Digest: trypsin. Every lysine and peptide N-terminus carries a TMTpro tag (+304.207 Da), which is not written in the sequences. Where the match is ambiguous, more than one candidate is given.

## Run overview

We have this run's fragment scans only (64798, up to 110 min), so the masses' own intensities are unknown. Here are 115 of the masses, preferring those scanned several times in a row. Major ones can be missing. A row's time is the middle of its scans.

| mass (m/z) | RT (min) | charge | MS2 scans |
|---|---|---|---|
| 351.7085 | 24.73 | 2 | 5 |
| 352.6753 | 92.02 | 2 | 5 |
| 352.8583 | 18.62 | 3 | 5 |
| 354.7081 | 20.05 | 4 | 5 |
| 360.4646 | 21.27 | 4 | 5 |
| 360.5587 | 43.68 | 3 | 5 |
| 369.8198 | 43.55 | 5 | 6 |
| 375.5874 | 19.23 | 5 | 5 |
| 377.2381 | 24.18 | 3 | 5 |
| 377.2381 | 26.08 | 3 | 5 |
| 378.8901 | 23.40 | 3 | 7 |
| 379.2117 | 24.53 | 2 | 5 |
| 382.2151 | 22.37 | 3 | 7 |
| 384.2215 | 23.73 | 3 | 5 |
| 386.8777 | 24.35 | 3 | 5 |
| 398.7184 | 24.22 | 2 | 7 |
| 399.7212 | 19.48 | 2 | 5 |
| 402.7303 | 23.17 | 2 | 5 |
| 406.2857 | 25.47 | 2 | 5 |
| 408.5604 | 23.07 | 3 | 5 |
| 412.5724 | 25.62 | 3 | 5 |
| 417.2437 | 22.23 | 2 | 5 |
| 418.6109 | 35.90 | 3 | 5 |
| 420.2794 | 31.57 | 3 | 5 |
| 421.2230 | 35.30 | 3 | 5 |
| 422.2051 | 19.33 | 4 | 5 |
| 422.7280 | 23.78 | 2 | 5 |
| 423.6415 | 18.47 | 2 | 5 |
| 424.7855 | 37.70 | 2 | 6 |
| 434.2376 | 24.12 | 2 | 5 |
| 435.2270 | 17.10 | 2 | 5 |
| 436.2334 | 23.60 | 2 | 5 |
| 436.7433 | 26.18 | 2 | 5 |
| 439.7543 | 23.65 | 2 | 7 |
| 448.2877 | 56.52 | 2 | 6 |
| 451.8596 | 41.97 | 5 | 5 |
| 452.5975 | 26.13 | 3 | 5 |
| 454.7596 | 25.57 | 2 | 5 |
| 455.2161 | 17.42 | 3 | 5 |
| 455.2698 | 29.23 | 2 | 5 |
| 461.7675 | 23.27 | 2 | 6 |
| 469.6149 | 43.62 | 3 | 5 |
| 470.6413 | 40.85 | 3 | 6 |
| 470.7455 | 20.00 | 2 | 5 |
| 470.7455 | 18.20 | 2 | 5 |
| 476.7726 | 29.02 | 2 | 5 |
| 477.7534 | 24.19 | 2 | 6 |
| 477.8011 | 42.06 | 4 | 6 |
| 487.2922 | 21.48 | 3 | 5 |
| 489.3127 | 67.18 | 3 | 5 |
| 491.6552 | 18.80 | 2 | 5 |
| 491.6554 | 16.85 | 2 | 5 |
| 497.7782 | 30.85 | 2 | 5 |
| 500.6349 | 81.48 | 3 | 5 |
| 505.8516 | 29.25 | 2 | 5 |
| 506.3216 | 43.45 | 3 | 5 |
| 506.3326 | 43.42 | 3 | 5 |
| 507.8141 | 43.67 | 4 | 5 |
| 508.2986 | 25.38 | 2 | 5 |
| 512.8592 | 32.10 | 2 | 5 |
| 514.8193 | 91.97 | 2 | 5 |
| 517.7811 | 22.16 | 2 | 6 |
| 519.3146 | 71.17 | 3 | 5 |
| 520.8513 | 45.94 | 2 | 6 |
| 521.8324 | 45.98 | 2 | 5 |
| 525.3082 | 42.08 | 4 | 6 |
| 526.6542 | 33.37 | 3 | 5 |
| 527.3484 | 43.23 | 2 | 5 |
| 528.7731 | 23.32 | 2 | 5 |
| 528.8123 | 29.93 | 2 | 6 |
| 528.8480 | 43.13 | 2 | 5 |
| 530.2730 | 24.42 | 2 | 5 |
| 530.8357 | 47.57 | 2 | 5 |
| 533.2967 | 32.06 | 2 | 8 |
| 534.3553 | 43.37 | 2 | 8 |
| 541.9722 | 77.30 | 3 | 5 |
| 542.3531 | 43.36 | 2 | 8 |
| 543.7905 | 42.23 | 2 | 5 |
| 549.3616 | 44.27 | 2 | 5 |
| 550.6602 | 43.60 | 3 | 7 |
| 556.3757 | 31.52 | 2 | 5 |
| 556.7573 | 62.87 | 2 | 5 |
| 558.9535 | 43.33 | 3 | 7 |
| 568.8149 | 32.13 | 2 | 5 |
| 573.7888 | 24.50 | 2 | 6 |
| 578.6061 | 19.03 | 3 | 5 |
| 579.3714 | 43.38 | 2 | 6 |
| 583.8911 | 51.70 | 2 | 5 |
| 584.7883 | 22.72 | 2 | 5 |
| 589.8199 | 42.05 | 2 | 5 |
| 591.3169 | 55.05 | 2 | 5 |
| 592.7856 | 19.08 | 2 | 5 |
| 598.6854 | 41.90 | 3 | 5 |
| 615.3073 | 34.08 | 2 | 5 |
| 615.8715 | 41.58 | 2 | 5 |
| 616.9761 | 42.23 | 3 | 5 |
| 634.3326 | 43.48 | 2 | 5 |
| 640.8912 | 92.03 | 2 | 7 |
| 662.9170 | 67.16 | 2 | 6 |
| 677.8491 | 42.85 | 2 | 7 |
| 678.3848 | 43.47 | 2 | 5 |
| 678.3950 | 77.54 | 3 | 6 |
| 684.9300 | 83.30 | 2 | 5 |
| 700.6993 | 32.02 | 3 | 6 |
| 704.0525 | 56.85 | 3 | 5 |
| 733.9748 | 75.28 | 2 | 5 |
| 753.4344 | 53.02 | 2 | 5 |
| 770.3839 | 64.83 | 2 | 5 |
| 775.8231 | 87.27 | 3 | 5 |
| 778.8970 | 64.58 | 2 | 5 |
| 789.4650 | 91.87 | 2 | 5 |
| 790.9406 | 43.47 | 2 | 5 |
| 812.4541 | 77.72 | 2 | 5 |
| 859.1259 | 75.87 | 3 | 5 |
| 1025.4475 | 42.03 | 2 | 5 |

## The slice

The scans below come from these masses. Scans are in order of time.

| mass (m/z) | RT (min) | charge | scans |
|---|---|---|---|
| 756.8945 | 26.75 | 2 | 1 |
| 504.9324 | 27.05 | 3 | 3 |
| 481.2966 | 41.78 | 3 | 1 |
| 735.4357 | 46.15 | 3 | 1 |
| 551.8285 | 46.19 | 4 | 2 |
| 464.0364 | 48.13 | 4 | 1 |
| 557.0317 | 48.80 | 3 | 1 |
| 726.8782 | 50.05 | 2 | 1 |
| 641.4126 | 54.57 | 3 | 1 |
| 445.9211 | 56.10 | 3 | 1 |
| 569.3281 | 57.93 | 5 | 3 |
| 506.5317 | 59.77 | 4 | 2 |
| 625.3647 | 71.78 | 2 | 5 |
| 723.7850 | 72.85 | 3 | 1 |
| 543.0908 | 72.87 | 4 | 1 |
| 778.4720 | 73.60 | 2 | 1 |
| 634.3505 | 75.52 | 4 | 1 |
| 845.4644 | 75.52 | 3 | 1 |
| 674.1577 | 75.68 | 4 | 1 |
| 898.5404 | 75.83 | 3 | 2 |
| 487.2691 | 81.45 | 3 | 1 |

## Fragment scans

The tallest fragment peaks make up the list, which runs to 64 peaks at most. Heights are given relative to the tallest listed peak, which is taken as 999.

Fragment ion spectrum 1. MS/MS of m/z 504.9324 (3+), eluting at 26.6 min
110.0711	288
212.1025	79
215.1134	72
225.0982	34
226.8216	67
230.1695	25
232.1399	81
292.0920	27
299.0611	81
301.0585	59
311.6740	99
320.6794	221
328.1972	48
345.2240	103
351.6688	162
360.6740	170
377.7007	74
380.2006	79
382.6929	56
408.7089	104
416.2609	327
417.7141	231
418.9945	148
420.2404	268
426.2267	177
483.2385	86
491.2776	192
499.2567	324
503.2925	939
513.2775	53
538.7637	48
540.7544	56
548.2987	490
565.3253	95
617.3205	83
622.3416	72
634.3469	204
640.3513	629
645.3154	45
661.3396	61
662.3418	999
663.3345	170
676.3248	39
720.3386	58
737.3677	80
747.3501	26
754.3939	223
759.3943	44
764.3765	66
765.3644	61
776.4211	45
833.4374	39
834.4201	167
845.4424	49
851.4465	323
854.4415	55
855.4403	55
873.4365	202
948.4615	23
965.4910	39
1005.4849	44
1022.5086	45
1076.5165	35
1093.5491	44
Identified fragments: 232.1399: y2 +GR; 345.2240: y3 +I; 416.2609: y4 +A; 503.2925: y5 +S; 640.3513: y6 +H; 320.6794: y6^2; 754.3939: y7 +N; 377.7007: y7^2; 851.4465: y8 +P; 426.2267: y8^2; 965.4910: y9 +N; 1022.5086: y10 +G; 1093.5491: y11 +A; 420.2404: b1 +D; 491.2776: b2 +A; 548.2987: b3 +G; 662.3418: b4 +N; 759.3943: b5 +P; 873.4365: b6 +N; 215.1134: y2-NH3; 328.1972: y3-NH3; 622.3416: y6-H2O; 311.6740: y6-H2O^2; 737.3677: y7-NH3; 833.4374: y8-H2O; 834.4201: y8-NH3; 417.7141: y8-NH3^2; 948.4615: y9-NH3; 1005.4849: y10-NH3; 1076.5165: y11-NH3; 538.7637: y11-NH3^2; 645.3154: b4-NH3; 540.7544: b8-NH3^2; 634.3469: a4; 845.4424: a6; 499.2567: precursor-NH3^3; 212.1025: int(NP); 225.0982: int(HS); 110.0711: imm(H)
Interpretation: DAGNPNHSAIGR (firm)

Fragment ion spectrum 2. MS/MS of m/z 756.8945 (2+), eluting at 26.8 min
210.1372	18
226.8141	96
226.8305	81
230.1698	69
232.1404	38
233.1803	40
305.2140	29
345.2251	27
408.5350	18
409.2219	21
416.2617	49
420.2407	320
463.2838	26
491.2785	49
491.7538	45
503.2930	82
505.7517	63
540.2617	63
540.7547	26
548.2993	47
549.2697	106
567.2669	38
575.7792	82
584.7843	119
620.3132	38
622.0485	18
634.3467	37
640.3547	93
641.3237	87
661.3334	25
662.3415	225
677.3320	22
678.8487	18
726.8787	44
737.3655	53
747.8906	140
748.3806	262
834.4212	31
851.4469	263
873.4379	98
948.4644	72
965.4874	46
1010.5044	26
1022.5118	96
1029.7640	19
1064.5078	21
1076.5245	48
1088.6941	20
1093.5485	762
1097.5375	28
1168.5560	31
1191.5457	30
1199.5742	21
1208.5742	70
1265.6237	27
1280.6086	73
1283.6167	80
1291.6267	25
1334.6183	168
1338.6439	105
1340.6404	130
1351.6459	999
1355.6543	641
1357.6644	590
The same neutral mass as scan 1, at another charge and at about the same time. Recurring here: that scan's y3, y4, y5, y6, y8, y9, y10 and y11.
Identified fragments: 232.1404: y2 +GR; 345.2251: y3 +I; 416.2617: y4 +A; 503.2930: y5 +S; 640.3547: y6 +H; 851.4469: y8 +PN; 965.4874: y9 +N; 1022.5118: y10 +G; 1093.5485: y11 +A; 420.2407: b1 +D; 491.2785: b2 +A; 548.2993: b3 +G; 662.3415: b4 +N; 873.4379: b6 +PN; 1010.5044: b7 +H; 505.7517: b7^2; 1097.5375: b8 +S; 549.2697: b8^2; 1168.5560: b9 +A; 584.7843: b9^2; 641.3237: b10^2 +I; 737.3655: y7-NH3; 834.4212: y8-NH3; 948.4644: y9-NH3; 1076.5245: y11-NH3; 540.2617: b8-H2O^2; 540.7547: b8-NH3^2; 575.7792: b9-H2O^2; 463.2838: a2; 634.3467: a4; 747.8906: precursor-H2O^2; 748.3806: precursor-NH3^2; 409.2219: int(HSAI); 620.3132: int(PNHSAI); 305.2140: tag ion
Interpretation: DAGNPNHSAIGR (firm)

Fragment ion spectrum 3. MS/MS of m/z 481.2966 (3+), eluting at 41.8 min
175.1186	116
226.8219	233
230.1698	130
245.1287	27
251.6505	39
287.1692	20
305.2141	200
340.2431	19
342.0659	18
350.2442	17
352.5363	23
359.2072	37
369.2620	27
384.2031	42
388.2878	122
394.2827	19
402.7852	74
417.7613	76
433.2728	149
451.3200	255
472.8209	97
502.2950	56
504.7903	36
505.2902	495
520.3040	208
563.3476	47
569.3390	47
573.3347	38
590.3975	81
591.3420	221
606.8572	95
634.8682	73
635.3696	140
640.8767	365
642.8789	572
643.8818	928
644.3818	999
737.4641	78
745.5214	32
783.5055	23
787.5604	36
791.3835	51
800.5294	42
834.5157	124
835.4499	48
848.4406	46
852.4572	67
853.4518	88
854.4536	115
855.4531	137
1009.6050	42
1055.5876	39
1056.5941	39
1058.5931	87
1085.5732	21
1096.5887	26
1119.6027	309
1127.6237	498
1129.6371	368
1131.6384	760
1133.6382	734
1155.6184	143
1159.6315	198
Identified fragments: 451.3200: y1 +K; 1009.6050: y6; 433.2728: b1 +Q; 520.3040: b2 +S; 591.3420: b3 +A; 590.3975: y2-NH3; 737.4641: y3-NH3; 834.5157: y4-NH3; 417.7613: y4-NH3^2; 502.2950: b2-H2O; 573.3347: b3-H2O; 563.3476: a3; 305.2141: tag ion
Interpretation: QSAPFRK (fair)

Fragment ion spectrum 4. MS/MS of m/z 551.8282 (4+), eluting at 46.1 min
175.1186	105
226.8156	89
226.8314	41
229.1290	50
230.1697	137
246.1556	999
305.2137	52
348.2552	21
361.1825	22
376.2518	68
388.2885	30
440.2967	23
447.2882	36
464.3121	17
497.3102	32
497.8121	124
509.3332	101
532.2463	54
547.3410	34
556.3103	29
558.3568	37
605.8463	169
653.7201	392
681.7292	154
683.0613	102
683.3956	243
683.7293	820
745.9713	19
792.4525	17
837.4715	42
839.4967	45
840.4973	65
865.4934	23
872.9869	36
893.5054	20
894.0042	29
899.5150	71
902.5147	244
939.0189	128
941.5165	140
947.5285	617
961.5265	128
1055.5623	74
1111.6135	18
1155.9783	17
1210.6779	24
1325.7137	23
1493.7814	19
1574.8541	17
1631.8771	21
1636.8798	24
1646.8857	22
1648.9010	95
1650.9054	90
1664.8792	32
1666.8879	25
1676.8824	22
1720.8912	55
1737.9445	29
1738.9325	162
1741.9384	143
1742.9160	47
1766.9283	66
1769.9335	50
Identified fragments: 175.1186: y1 +R; 246.1556: y2 +A; 361.1825: y3 +D; 532.2463: y5 +GN; 1111.6135: y7 +KF; 556.3103: y7^2; 1210.6779: y8 +V; 605.8463: y8^2; 1325.7137: y9 +D; 376.2518: b1 +A; 447.2882: b2 +A; 440.2967: b3^2 +K; 497.8121: b4^2 +D; 547.3410: b5^2 +V; 509.3332: b6^3 +K; 558.3568: b7^3 +F; 653.7201: b10^3 +GND; 229.1290: y2-NH3; 348.2552: a1; 305.2137: tag ion
Interpretation: AAKDVKFGNDAR (firm)

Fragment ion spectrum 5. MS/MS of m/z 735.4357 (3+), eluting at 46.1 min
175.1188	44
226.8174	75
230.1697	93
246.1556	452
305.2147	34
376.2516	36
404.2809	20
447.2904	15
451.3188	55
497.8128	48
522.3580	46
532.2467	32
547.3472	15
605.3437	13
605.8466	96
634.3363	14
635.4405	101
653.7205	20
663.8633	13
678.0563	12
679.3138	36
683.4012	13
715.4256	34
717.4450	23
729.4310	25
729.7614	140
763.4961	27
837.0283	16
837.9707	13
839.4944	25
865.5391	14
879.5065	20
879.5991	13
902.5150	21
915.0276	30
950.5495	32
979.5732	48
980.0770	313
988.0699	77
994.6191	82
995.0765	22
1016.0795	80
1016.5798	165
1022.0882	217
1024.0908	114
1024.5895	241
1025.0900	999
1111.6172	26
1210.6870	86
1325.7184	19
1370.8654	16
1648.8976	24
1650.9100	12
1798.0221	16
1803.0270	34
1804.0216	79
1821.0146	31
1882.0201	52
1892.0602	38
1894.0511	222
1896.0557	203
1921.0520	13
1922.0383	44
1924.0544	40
Same neutral mass as scan 4, in a different charge state and at about the same time. Shared peaks include that scan's b5^2, y1, y2, y5, y7, y8, y8^2 and y9.
Identified fragments: 175.1188: y1 +R; 246.1556: y2 +A; 532.2467: y5 +GND; 679.3138: y6 +F; 1111.6172: y7 +K; 1210.6870: y8 +V; 605.8466: y8^2; 1325.7184: y9 +D; 879.5065: y10^2 +K; 915.0276: y11^2 +A; 376.2516: b1 +A; 447.2904: b2 +A; 879.5991: b3 +K; 994.6191: b4 +D; 497.8128: b4^2; 547.3472: b5^2 +V; 763.4961: b6^2 +K; 837.0283: b7^2 +F; 865.5391: b8^2 +G; 980.0770: b10^2 +ND; 729.4310: precursor-H2O^3; 729.7614: precursor-NH3^3; 305.2147: tag ion
Interpretation: AAKDVKFGNDAR (firm)

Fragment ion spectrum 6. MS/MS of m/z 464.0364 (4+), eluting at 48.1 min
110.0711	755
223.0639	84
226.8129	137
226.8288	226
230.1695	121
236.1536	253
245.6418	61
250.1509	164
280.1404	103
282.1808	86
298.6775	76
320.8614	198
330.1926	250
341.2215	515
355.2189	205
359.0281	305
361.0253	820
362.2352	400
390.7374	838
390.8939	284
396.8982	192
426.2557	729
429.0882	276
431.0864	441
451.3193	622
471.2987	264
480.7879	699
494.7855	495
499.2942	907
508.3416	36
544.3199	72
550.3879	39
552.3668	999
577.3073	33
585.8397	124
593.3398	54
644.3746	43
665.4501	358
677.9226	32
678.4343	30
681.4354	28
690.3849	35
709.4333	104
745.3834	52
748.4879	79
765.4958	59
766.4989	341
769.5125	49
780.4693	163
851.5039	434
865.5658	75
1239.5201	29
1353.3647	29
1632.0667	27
Identified fragments: 451.3193: y1 +K; 552.3668: y2 +T; 665.4501: y3 +L; 766.4989: y4 +T; 865.5658: y5 +V; 677.9226: y10^2; 362.2352: b1 +G; 499.2942: b2 +H; 250.1509: b2^2; 298.6775: b3^2 +P; 709.4333: b4 +I; 355.2189: b4^2; 780.4693: b5 +A; 390.7374: b5^2; 851.5039: b6 +A; 426.2557: b6^2; 494.7855: b7^2 +H; 330.1926: b7^3; 544.3199: b8^2 +V; 396.8982: b9^3 +T; 748.4879: y4-H2O; 585.8397: b9-H2O^2; 471.2987: a2; 681.4354: a4; 280.1404: int(AAH); 282.1808: int(PIA); 110.0711: imm(H)
Interpretation: GHPIAAHVTLTK (firm)

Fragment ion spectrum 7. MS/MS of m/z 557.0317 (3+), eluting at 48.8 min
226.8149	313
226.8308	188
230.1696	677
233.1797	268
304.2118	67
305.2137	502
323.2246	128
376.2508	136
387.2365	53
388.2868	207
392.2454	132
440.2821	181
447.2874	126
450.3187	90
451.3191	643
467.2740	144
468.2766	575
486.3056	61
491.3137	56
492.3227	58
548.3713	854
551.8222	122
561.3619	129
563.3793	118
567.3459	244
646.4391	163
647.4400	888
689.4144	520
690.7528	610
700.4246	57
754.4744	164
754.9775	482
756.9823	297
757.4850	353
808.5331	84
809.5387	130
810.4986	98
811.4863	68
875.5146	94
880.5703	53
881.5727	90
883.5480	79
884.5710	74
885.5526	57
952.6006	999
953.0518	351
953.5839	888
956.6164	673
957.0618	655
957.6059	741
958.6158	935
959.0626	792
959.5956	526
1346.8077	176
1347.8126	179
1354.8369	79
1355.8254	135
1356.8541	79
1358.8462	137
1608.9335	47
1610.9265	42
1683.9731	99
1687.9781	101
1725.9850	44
Identified fragments: 451.3191: y1 +K; 548.3713: y2 +P; 376.2508: b1 +A; 447.2874: b2 +A; 689.4144: b4 +LE; 561.3619: b5^2 +K; 305.2137: tag ion
Interpretation: AALEKPK (good)

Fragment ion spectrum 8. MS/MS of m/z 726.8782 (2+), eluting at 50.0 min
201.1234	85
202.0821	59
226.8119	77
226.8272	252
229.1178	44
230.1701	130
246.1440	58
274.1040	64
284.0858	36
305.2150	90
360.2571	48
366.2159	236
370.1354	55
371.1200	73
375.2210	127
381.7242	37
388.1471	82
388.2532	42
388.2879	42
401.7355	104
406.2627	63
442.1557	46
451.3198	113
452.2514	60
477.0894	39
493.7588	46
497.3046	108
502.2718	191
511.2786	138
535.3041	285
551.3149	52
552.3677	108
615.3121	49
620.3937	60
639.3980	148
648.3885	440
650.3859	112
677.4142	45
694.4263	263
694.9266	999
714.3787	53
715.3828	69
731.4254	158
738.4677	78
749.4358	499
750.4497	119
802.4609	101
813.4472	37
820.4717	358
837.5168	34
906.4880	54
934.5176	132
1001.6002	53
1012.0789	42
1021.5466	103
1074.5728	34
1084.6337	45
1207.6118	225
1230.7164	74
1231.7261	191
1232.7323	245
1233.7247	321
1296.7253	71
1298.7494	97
Identified fragments: 246.1440: y2 +IN; 406.2627: b1 +T; 535.3041: b2 +E; 648.3885: b3 +I; 749.4358: b4 +T; 820.4717: b5 +A; 934.5176: b6 +N; 1021.5466: b7 +S; 1207.6118: b9 +AD; 229.1178: y2-NH3; 731.4254: b4-H2O; 802.4609: b5-H2O; 1074.5728: b8-H2O; 620.3937: a3; 274.1040: int(SAD); 388.1471: int(NSAD); 305.2150: tag ion
Interpretation: TEITANSADIN (firm)

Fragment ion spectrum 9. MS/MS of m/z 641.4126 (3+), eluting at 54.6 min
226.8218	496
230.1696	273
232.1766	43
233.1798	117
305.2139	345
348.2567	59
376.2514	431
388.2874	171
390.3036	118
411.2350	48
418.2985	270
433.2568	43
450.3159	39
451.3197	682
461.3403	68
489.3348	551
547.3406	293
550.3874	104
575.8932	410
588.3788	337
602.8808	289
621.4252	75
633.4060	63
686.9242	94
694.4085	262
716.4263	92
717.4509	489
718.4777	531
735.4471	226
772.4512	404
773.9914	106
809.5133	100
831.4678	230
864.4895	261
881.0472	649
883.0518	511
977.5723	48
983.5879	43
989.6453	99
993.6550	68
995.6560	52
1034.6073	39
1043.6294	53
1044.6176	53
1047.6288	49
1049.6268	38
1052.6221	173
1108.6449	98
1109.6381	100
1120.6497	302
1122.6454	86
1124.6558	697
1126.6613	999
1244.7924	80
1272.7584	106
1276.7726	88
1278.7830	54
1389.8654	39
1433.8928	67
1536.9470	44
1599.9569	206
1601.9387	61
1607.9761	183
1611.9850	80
Identified fragments: 451.3197: y1 +K; 550.3874: y2 +V; 621.4252: y3 +A; 718.4777: y4 +P; 575.8932: y5^2 +K; 633.4060: y6^2 +D; 1433.8928: y8 +PA; 717.4509: y8^2; 773.9914: y9^2 +L; 376.2514: b1 +A; 489.3348: b2 +L; 772.4512: b5 +PAD; 602.8808: b6^2 +K; 686.9242: b8^2 +PA; 348.2567: a1; 461.3403: a2; 716.4263: int(PADK); 305.2139: tag ion
Interpretation: ALPADKPAVK (firm)

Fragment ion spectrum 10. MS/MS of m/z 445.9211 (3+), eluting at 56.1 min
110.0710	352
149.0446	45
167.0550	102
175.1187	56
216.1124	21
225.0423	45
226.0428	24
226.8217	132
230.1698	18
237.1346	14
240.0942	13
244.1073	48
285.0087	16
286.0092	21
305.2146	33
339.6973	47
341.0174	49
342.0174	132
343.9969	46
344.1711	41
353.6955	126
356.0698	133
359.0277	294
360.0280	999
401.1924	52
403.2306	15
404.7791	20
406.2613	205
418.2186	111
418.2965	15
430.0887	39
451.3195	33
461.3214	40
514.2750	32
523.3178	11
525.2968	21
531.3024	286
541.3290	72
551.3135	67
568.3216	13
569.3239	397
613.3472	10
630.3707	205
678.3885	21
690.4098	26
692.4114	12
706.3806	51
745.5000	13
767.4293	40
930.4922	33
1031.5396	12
Identified fragments: 175.1187: y1 +R; 418.2186: y3 +GW; 531.3024: y4 +I; 630.3707: y5 +V; 767.4293: y6 +H; 930.4922: y7 +Y; 406.2613: b1 +T; 569.3239: b2 +Y; 706.3806: b3 +H; 353.6955: b3^2; 403.2306: b4^2 +V; 344.1711: y2-NH3; 401.1924: y3-NH3; 514.2750: y4-NH3; 613.3472: y5-NH3; 551.3135: b2-H2O; 541.3290: a2; 678.3885: a3; 216.1124: int(GW-CO); 237.1346: int(HV); 244.1073: int(GW); 110.0710: imm(H); 305.2146: tag ion
Interpretation: TYHVIGWR (firm)

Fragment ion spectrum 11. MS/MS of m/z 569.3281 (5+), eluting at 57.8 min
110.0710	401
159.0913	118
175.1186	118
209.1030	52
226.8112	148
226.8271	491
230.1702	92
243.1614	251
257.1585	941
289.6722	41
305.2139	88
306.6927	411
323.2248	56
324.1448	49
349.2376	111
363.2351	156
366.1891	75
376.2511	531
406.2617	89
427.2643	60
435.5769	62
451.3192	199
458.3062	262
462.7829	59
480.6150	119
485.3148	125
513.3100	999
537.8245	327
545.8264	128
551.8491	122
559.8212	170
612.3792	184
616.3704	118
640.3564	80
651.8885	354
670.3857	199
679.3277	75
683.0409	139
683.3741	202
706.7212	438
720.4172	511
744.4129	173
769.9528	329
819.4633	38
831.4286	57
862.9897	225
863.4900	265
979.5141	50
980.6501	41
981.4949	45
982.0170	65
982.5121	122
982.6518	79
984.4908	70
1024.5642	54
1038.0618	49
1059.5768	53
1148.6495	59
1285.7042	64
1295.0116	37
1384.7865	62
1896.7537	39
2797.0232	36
Identified fragments: 175.1186: y1 +R; 458.3062: y4 +AVL; 670.3857: y6 +PD; 551.8491: y7^2 +K; 616.3704: y8^2 +E; 651.8885: y9^2 +A; 720.4172: y10^2 +H; 480.6150: y10^3; 769.9528: y11^2 +V; 862.9897: y12^2 +W; 640.3564: y14^3 +GH; 683.0409: y16^3 +GA; 1059.5768: y17^2 +A; 706.7212: y17^3; 744.4129: y18^3 +I; 376.2511: b1 +A; 513.3100: b2 +H; 257.1585: b2^2; 612.3792: b3 +V; 306.6927: b3^2; 363.2351: b4^2 +I; 427.2643: b6^2 +AG; 462.7829: b7^2 +A; 559.8212: b9^2 +GH; 435.5769: b10^3 +W; 485.3148: a2; 209.1030: int(HA); 324.1448: int(HW); 110.0710: imm(H); 159.0913: imm(W); 305.2139: tag ion; 683.3741: y16^3 13C; 863.4900: y12^2 13C
Interpretation: AHVIAGAGHWVHAEKPDAVLR (firm)

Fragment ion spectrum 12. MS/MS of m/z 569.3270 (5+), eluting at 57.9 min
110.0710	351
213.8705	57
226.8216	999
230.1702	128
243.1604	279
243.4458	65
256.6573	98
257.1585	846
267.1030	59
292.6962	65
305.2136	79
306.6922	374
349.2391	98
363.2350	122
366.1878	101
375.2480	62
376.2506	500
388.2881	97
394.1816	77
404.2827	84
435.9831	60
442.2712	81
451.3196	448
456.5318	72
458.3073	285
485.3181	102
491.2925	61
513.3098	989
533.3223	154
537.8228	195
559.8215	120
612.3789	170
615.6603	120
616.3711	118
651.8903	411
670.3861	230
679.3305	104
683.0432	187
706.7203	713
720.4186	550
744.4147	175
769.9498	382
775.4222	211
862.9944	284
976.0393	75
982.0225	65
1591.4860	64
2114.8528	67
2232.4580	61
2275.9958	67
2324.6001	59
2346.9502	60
Same precursor as scan 11 and at about the same time. Recurring here: that scan's y8^2, y9^2, y10^2, y11^2, y12^2, y16^3, y17^3 and y18^3.
Identified fragments: 458.3073: y4; 670.3861: y6 +PD; 616.3711: y8^2 +EK; 651.8903: y9^2 +A; 720.4186: y10^2 +H; 769.9498: y11^2 +V; 862.9944: y12^2 +W; 683.0432: y16^3; 706.7203: y17^3 +A; 744.4147: y18^3 +I; 376.2506: b1 +A; 513.3098: b2 +H; 257.1585: b2^2; 612.3789: b3 +V; 306.6922: b3^2; 363.2350: b4^2 +I; 491.2925: b8^2; 559.8215: b9^2 +H; 485.3181: a2; 110.0710: imm(H); 305.2136: tag ion
Interpretation: AHVIAGAGHWVHAEKPDAVLR (firm)

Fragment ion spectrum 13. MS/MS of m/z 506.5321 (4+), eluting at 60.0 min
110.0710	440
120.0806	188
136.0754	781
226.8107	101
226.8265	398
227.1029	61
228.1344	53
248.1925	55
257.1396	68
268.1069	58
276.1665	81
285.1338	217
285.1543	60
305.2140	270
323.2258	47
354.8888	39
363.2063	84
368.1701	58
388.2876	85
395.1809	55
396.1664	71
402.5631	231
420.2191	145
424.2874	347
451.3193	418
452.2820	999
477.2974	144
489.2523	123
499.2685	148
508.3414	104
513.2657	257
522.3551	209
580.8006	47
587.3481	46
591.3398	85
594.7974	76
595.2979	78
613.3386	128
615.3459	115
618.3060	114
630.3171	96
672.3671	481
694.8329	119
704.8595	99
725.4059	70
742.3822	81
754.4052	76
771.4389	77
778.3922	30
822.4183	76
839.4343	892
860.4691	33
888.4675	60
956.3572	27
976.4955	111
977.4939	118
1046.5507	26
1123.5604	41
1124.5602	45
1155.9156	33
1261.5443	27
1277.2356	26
Identified fragments: 451.3193: y1 +K; 522.3551: y2 +A; 725.4059: b3 +WPH; 363.2063: b3^2; 888.4675: b4 +Y; 513.2657: b5^2 +H; 594.7974: b6^2 +Y; 630.3171: b7^2 +A; 694.8329: b8^2 +E; 742.3822: b9-H2O^2; 860.4691: a4; 110.0710: imm(H); 136.0754: imm(Y); 305.2140: tag ion; 595.2979: b6^2 13C
Interpretation: WPHYHYAELAK (firm)
Further peaks fit a co-eluting peptide: FYGVQFHPEVTHTR, charge 4, m/z 506.27; its peaks: 276.1665: y2; 613.3386: y5; 615.3459: b2; 672.3671: b3; 771.4389: b4; 839.4343: y7; 976.4955: y8; 1123.5604: y9

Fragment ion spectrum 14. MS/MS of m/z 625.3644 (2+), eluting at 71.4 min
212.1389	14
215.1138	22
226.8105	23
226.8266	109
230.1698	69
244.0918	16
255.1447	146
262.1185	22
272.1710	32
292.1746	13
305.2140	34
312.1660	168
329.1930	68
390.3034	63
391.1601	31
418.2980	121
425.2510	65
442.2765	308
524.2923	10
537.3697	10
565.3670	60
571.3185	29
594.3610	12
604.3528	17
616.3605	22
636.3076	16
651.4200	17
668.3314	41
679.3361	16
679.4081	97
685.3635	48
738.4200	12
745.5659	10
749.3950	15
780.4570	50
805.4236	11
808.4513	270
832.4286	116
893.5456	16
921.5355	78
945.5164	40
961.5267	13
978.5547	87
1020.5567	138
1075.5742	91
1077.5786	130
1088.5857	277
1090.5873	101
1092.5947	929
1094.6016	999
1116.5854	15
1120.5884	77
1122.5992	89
Identified fragments: 272.1710: y2 +PR; 329.1930: y3 +G; 442.2765: y4 +L; 571.3185: y5 +E; 685.3635: y6 +N; 832.4286: y7 +F; 418.2980: b1 +L; 565.3670: b2 +F; 679.4081: b3 +N; 808.4513: b4 +E; 921.5355: b5 +L; 978.5547: b6 +G; 255.1447: y2-NH3; 312.1660: y3-NH3; 425.2510: y4-NH3; 668.3314: y6-NH3; 961.5267: b6-NH3; 390.3034: a1; 537.3697: a2; 651.4200: a3; 780.4570: a4; 893.5456: a5; 616.3605: precursor-H2O^2; 391.1601: int(FNE); 305.2140: tag ion
Interpretation: LFNELGPR (firm)

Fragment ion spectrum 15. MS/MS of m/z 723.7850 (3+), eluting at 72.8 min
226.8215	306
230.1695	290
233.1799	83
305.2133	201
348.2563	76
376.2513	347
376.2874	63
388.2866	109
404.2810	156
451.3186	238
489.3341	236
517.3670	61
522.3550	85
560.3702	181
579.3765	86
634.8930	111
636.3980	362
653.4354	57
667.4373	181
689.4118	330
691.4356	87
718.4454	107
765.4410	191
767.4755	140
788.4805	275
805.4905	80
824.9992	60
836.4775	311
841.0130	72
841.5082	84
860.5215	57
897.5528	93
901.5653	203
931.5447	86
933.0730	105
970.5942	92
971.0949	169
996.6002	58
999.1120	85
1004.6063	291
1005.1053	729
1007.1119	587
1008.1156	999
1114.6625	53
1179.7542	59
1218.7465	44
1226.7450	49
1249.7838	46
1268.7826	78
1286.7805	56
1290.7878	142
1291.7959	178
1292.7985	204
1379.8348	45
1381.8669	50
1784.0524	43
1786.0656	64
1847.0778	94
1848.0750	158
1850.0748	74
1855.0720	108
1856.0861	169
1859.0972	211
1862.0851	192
Identified fragments: 451.3186: y1 +K; 522.3550: y2 +A; 579.3765: y3 +G; 636.3980: y4 +G; 765.4410: y5 +E; 836.4775: y6 +A; 1268.7826: y7 +K; 634.8930: y7^2; 1381.8669: y8 +I; 691.4356: y8^2; 805.4905: y10^2 +EV; 841.0130: y11^2 +A; 897.5528: y12^2 +L; 376.2513: b1 +A; 489.3341: b2 +L; 560.3702: b3 +A; 689.4118: b4 +E; 788.4805: b5 +V; 901.5653: b6 +I; 667.4373: b7^2 +K; 767.4755: b9^2 +AE; 348.2563: a1; 305.2133: tag ion; 841.5082: y11^2 13C
Interpretation: ALAEVIKAEGGAK (firm)

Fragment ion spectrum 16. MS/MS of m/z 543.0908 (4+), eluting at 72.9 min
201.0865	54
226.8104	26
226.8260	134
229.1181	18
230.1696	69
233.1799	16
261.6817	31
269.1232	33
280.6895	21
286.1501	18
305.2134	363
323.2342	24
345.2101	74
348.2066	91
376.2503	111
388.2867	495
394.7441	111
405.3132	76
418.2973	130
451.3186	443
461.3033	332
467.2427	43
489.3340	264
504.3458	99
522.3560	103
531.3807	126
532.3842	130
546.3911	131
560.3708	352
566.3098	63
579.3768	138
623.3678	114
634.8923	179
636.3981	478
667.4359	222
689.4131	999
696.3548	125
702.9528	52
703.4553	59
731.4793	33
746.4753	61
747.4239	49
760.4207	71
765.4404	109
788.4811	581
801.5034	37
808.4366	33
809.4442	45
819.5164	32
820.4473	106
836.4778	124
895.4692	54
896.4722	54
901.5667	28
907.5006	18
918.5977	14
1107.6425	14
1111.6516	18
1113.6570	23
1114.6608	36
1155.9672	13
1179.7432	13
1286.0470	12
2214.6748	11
The same neutral mass as scan 15, at another charge and at about the same time. Shared peaks include scan 15's b7^2, y1, y2, y3, y4, y5, y6 and y7^2.
Identified fragments: 451.3186: y1 +K; 522.3560: y2 +A; 261.6817: y2^2; 579.3768: y3 +G; 636.3981: y4 +G; 765.4404: y5 +E; 836.4778: y6 +A; 634.8923: y7^2 +K; 376.2503: b1 +A; 489.3340: b2 +L; 560.3708: b3 +A; 689.4131: b4 +E; 788.4811: b5 +V; 901.5667: b6 +I; 667.4359: b7^2 +K; 702.9528: b8^2 +A; 504.3458: y2-H2O; 747.4239: y5-H2O; 201.0865: int(AE); 229.1181: int(EV); 546.3911: int(IK); 746.4753: int(IKAE); 305.2134: tag ion; 703.4553: b8^2 13C
Interpretation: ALAEVIKAEGGAK (firm)

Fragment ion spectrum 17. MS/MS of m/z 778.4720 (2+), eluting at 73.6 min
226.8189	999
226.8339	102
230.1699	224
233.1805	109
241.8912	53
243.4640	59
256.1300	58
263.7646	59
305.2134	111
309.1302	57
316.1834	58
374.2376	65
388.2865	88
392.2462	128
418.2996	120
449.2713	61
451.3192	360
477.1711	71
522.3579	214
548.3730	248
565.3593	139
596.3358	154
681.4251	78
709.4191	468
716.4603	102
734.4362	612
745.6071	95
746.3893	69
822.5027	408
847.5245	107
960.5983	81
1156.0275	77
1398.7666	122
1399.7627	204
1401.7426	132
Identified fragments: 451.3192: y1 +K; 522.3579: y2 +A; 734.4362: y4 +PN(deam); 847.5245: y5 +I; 960.5983: y6 +L; 392.2462: b1 +S; 449.2713: b2 +G; 596.3358: b3 +F; 709.4191: b4 +L; 822.5027: b5 +I; 681.4251: a4; 305.2134: tag ion
Interpretation: SGFLIPN(deam)AK (good)

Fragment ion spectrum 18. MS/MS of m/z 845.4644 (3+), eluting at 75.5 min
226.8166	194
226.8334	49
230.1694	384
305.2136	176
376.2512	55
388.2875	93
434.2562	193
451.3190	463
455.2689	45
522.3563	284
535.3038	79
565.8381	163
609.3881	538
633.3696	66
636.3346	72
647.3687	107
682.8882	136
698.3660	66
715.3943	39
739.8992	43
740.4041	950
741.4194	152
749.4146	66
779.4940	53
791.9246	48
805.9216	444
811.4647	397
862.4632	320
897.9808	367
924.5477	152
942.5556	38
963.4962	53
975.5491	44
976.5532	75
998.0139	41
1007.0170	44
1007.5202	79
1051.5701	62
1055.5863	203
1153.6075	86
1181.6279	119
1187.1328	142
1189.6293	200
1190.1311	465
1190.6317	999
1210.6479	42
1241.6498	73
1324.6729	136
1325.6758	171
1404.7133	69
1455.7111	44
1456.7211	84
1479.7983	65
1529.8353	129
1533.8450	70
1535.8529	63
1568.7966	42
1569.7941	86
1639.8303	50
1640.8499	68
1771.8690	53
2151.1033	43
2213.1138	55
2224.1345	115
Identified fragments: 451.3190: y1 +K; 522.3563: y2 +A; 609.3881: y3 +S; 811.4647: y5 +AM; 924.5477: y6 +L; 1055.5863: y7 +M; 1241.6498: y9 +AD; 1404.7133: y10 +Y; 434.2562: b1 +E; 535.3038: b2 +T; 698.3660: b3 +Y; 565.8381: b4^2 +K; 647.3687: b5^2 +Y; 682.8882: b6^2 +A; 1479.7983: b7 +D; 740.4041: b7^2; 805.9216: b8^2 +M; 862.4632: b9^2 +L; 897.9808: b10^2 +A; 963.4962: b11^2 +M; 1007.0170: b12^2 +S; 998.0139: b12-H2O^2; 305.2136: tag ion; 1007.5202: b12^2 13C
Interpretation: ETYKYADMLAMSAK (firm)
Further peaks fit a co-eluting peptide: AMELYNTLK, charge 2, m/z 845.99; its peaks: 636.3346: b3; 749.4146: b4; 779.4940: y4; 942.5556: y5

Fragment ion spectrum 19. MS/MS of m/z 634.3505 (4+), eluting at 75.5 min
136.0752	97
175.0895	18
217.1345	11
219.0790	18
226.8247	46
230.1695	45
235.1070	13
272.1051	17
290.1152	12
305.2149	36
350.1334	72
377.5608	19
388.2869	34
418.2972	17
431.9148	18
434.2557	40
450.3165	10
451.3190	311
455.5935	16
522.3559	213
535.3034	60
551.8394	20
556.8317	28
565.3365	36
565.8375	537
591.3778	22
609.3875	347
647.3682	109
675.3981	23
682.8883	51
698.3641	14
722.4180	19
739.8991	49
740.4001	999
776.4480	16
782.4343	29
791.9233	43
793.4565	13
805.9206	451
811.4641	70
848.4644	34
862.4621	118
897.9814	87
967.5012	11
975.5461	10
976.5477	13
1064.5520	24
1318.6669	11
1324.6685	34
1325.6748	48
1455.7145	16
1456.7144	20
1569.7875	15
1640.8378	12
Same neutral mass as scan 18, in a different charge state and at about the same time. Recurring here: scan 18's b7^2, b8^2, b9^2, b10^2, y1, y2, y3 and y5.
Identified fragments: 451.3190: y1 +K; 522.3559: y2 +A; 609.3875: y3 +S; 811.4641: y5 +AM; 434.2557: b1 +E; 535.3034: b2 +T; 698.3641: b3 +Y; 565.8375: b4^2 +K; 647.3682: b5^2 +Y; 682.8883: b6^2 +A; 740.4001: b7^2 +D; 805.9206: b8^2 +M; 862.4621: b9^2 +L; 897.9814: b10^2 +A; 591.3778: y3-H2O; 722.4180: y4-H2O; 793.4565: y5-H2O; 556.8317: b4-H2O^2; 219.0790: int(MS); 235.1070: int(YA); 272.1051: int(AMS-H2O); 290.1152: int(AMS); 350.1334: int(YAD); 782.4343: int(KYAD); 136.0752: imm(Y); 305.2149: tag ion
Interpretation: ETYKYADMLAMSAK (firm)

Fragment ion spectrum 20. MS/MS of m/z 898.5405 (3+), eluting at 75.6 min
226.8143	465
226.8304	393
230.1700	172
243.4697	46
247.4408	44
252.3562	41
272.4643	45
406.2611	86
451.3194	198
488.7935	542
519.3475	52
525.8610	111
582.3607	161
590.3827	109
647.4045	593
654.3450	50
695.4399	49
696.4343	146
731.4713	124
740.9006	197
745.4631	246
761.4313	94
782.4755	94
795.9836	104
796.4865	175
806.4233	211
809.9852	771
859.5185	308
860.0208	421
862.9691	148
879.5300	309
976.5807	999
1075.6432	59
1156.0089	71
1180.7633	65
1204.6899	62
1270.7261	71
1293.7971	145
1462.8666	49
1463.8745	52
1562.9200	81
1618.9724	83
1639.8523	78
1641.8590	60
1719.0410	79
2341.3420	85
Identified fragments: 451.3194: y1 +K; 582.3607: y2 +M; 695.4399: y3 +L; 782.4755: y4 +S; 879.5300: y5 +P; 976.5807: y6 +P; 488.7935: y6^2; 1075.6432: y7 +V; 1204.6899: y8 +E; 406.2611: b1 +T; 519.3475: b2 +L; 525.8610: b4^2 +VK; 590.3827: b5^2 +E; 1293.7971: b6 +N; 647.4045: b6^2; 745.4631: b8^2 +PV; 1618.9724: b9 +E; 809.9852: b9^2; 859.5185: b10^2 +V; 860.0208: b10^2 13C
Interpretation: TLVKENPVEVPPSLMK (firm)

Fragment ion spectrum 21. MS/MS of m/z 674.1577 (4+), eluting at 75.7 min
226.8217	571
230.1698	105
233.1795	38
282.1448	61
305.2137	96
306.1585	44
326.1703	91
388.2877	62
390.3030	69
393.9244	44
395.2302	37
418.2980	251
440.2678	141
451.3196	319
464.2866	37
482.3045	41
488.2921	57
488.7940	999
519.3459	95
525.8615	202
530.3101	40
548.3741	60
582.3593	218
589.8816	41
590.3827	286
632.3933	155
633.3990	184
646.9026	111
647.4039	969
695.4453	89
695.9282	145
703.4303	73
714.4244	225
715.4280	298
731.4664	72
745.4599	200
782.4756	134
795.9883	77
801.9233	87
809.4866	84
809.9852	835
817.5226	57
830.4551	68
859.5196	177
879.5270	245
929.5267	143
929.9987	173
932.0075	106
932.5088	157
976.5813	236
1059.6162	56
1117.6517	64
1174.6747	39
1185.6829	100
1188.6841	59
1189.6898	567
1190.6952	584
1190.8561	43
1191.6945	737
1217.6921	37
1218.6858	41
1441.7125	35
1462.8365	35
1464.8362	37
The same neutral mass as scan 20, in a different charge state and at about the same time. Shared peaks include scan 20's b10^2, y1, y2, y3, y4, y5, y6 and y6^2.
Identified fragments: 451.3196: y1 +K; 582.3593: y2 +M; 695.4453: y3 +L; 782.4756: y4 +S; 879.5270: y5 +P; 440.2678: y5^2; 976.5813: y6 +P; 488.7940: y6^2; 519.3459: b2 +TL; 525.8615: b4^2 +VK; 590.3827: b5^2 +E; 647.4039: b6^2 +N; 695.9282: b7^2 +P; 745.4599: b8^2 +V; 809.9852: b9^2 +E; 859.5196: b10^2 +V; 282.1448: int(PPS); 326.1703: int(PVE); 395.2302: int(PPSL); 305.2137: tag ion
Interpretation: TLVKENPVEVPPSLMK (firm)

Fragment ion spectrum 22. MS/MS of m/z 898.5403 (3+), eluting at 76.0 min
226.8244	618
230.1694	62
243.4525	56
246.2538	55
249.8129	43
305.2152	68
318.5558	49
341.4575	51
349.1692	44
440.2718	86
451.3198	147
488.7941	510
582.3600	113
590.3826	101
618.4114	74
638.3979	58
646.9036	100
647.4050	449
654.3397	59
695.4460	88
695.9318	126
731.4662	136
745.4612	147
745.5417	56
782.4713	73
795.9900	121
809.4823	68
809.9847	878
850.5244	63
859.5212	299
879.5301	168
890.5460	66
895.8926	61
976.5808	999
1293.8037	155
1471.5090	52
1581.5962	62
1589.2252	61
The same precursor as scan 20 and at about the same time. Shared peaks include that scan's b10^2, y1, y2, y3, y4, y5, y6 and y6^2.
Identified fragments: 451.3198: y1 +K; 582.3600: y2 +M; 695.4460: y3 +L; 782.4713: y4 +S; 879.5301: y5 +P; 440.2718: y5^2; 976.5808: y6 +P; 488.7941: y6^2; 618.4114: b3 +TLV; 590.3826: b5^2 +KE; 1293.8037: b6 +N; 647.4050: b6^2; 695.9318: b7^2 +P; 745.4612: b8^2 +V; 809.9847: b9^2 +E; 859.5212: b10^2 +V; 638.3979: b6-H2O^2; 305.2152: tag ion
Interpretation: TLVKENPVEVPPSLMK (firm)

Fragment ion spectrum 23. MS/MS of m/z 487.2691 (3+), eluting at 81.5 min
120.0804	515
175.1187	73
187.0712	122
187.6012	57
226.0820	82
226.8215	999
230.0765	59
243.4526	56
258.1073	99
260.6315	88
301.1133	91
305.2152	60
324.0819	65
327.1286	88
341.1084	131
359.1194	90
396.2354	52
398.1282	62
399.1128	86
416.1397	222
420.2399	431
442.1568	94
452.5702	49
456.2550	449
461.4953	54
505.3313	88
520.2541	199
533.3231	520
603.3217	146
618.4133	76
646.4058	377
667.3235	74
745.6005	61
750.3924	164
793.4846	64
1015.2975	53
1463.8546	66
Identified fragments: 175.1187: y1 +R; 520.2541: y4 +PTM(ox); 260.6315: y4^2; 667.3235: y5 +F; 420.2399: b1 +D; 533.3231: b2 +I; 646.4058: b3 +I; 793.4846: b4 +F; 456.2550: y4-CH4SO; 603.3217: y5-CH4SO; 750.3924: y6-CH4SO; 505.3313: a2; 618.4133: a3; 120.0804: imm(F); 305.2152: tag ion
Interpretation: DIIFFPTM(ox)R (firm)

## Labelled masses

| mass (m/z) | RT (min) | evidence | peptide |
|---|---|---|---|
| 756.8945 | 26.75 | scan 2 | DAGNPNHSAIGR |
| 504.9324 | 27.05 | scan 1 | DAGNPNHSAIGR |
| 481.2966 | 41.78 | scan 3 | QSAPFRK (uncertain) |
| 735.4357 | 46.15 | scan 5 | AAKDVKFGNDAR |
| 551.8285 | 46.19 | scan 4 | AAKDVKFGNDAR |
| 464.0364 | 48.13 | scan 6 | GHPIAAHVTLTK |
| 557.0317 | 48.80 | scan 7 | AALEKPK |
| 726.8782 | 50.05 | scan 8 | TEITANSADIN |
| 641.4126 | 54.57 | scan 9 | ALPADKPAVK |
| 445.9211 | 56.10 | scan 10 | TYHVIGWR |
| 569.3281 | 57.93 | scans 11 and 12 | AHVIAGAGHWVHAEKPDAVLR |
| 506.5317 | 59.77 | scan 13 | WPHYHYAELAK |
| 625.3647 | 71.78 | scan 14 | LFNELGPR |
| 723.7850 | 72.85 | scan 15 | ALAEVIKAEGGAK |
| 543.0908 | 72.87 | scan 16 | ALAEVIKAEGGAK |
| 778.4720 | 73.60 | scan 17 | SGFLIPN(deam)AK |
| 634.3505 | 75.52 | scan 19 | ETYKYADMLAMSAK |
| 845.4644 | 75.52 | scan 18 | ETYKYADMLAMSAK |
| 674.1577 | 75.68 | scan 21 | TLVKENPVEVPPSLMK |
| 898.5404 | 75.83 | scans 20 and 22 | TLVKENPVEVPPSLMK |
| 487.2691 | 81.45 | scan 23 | DIIFFPTM(ox)R |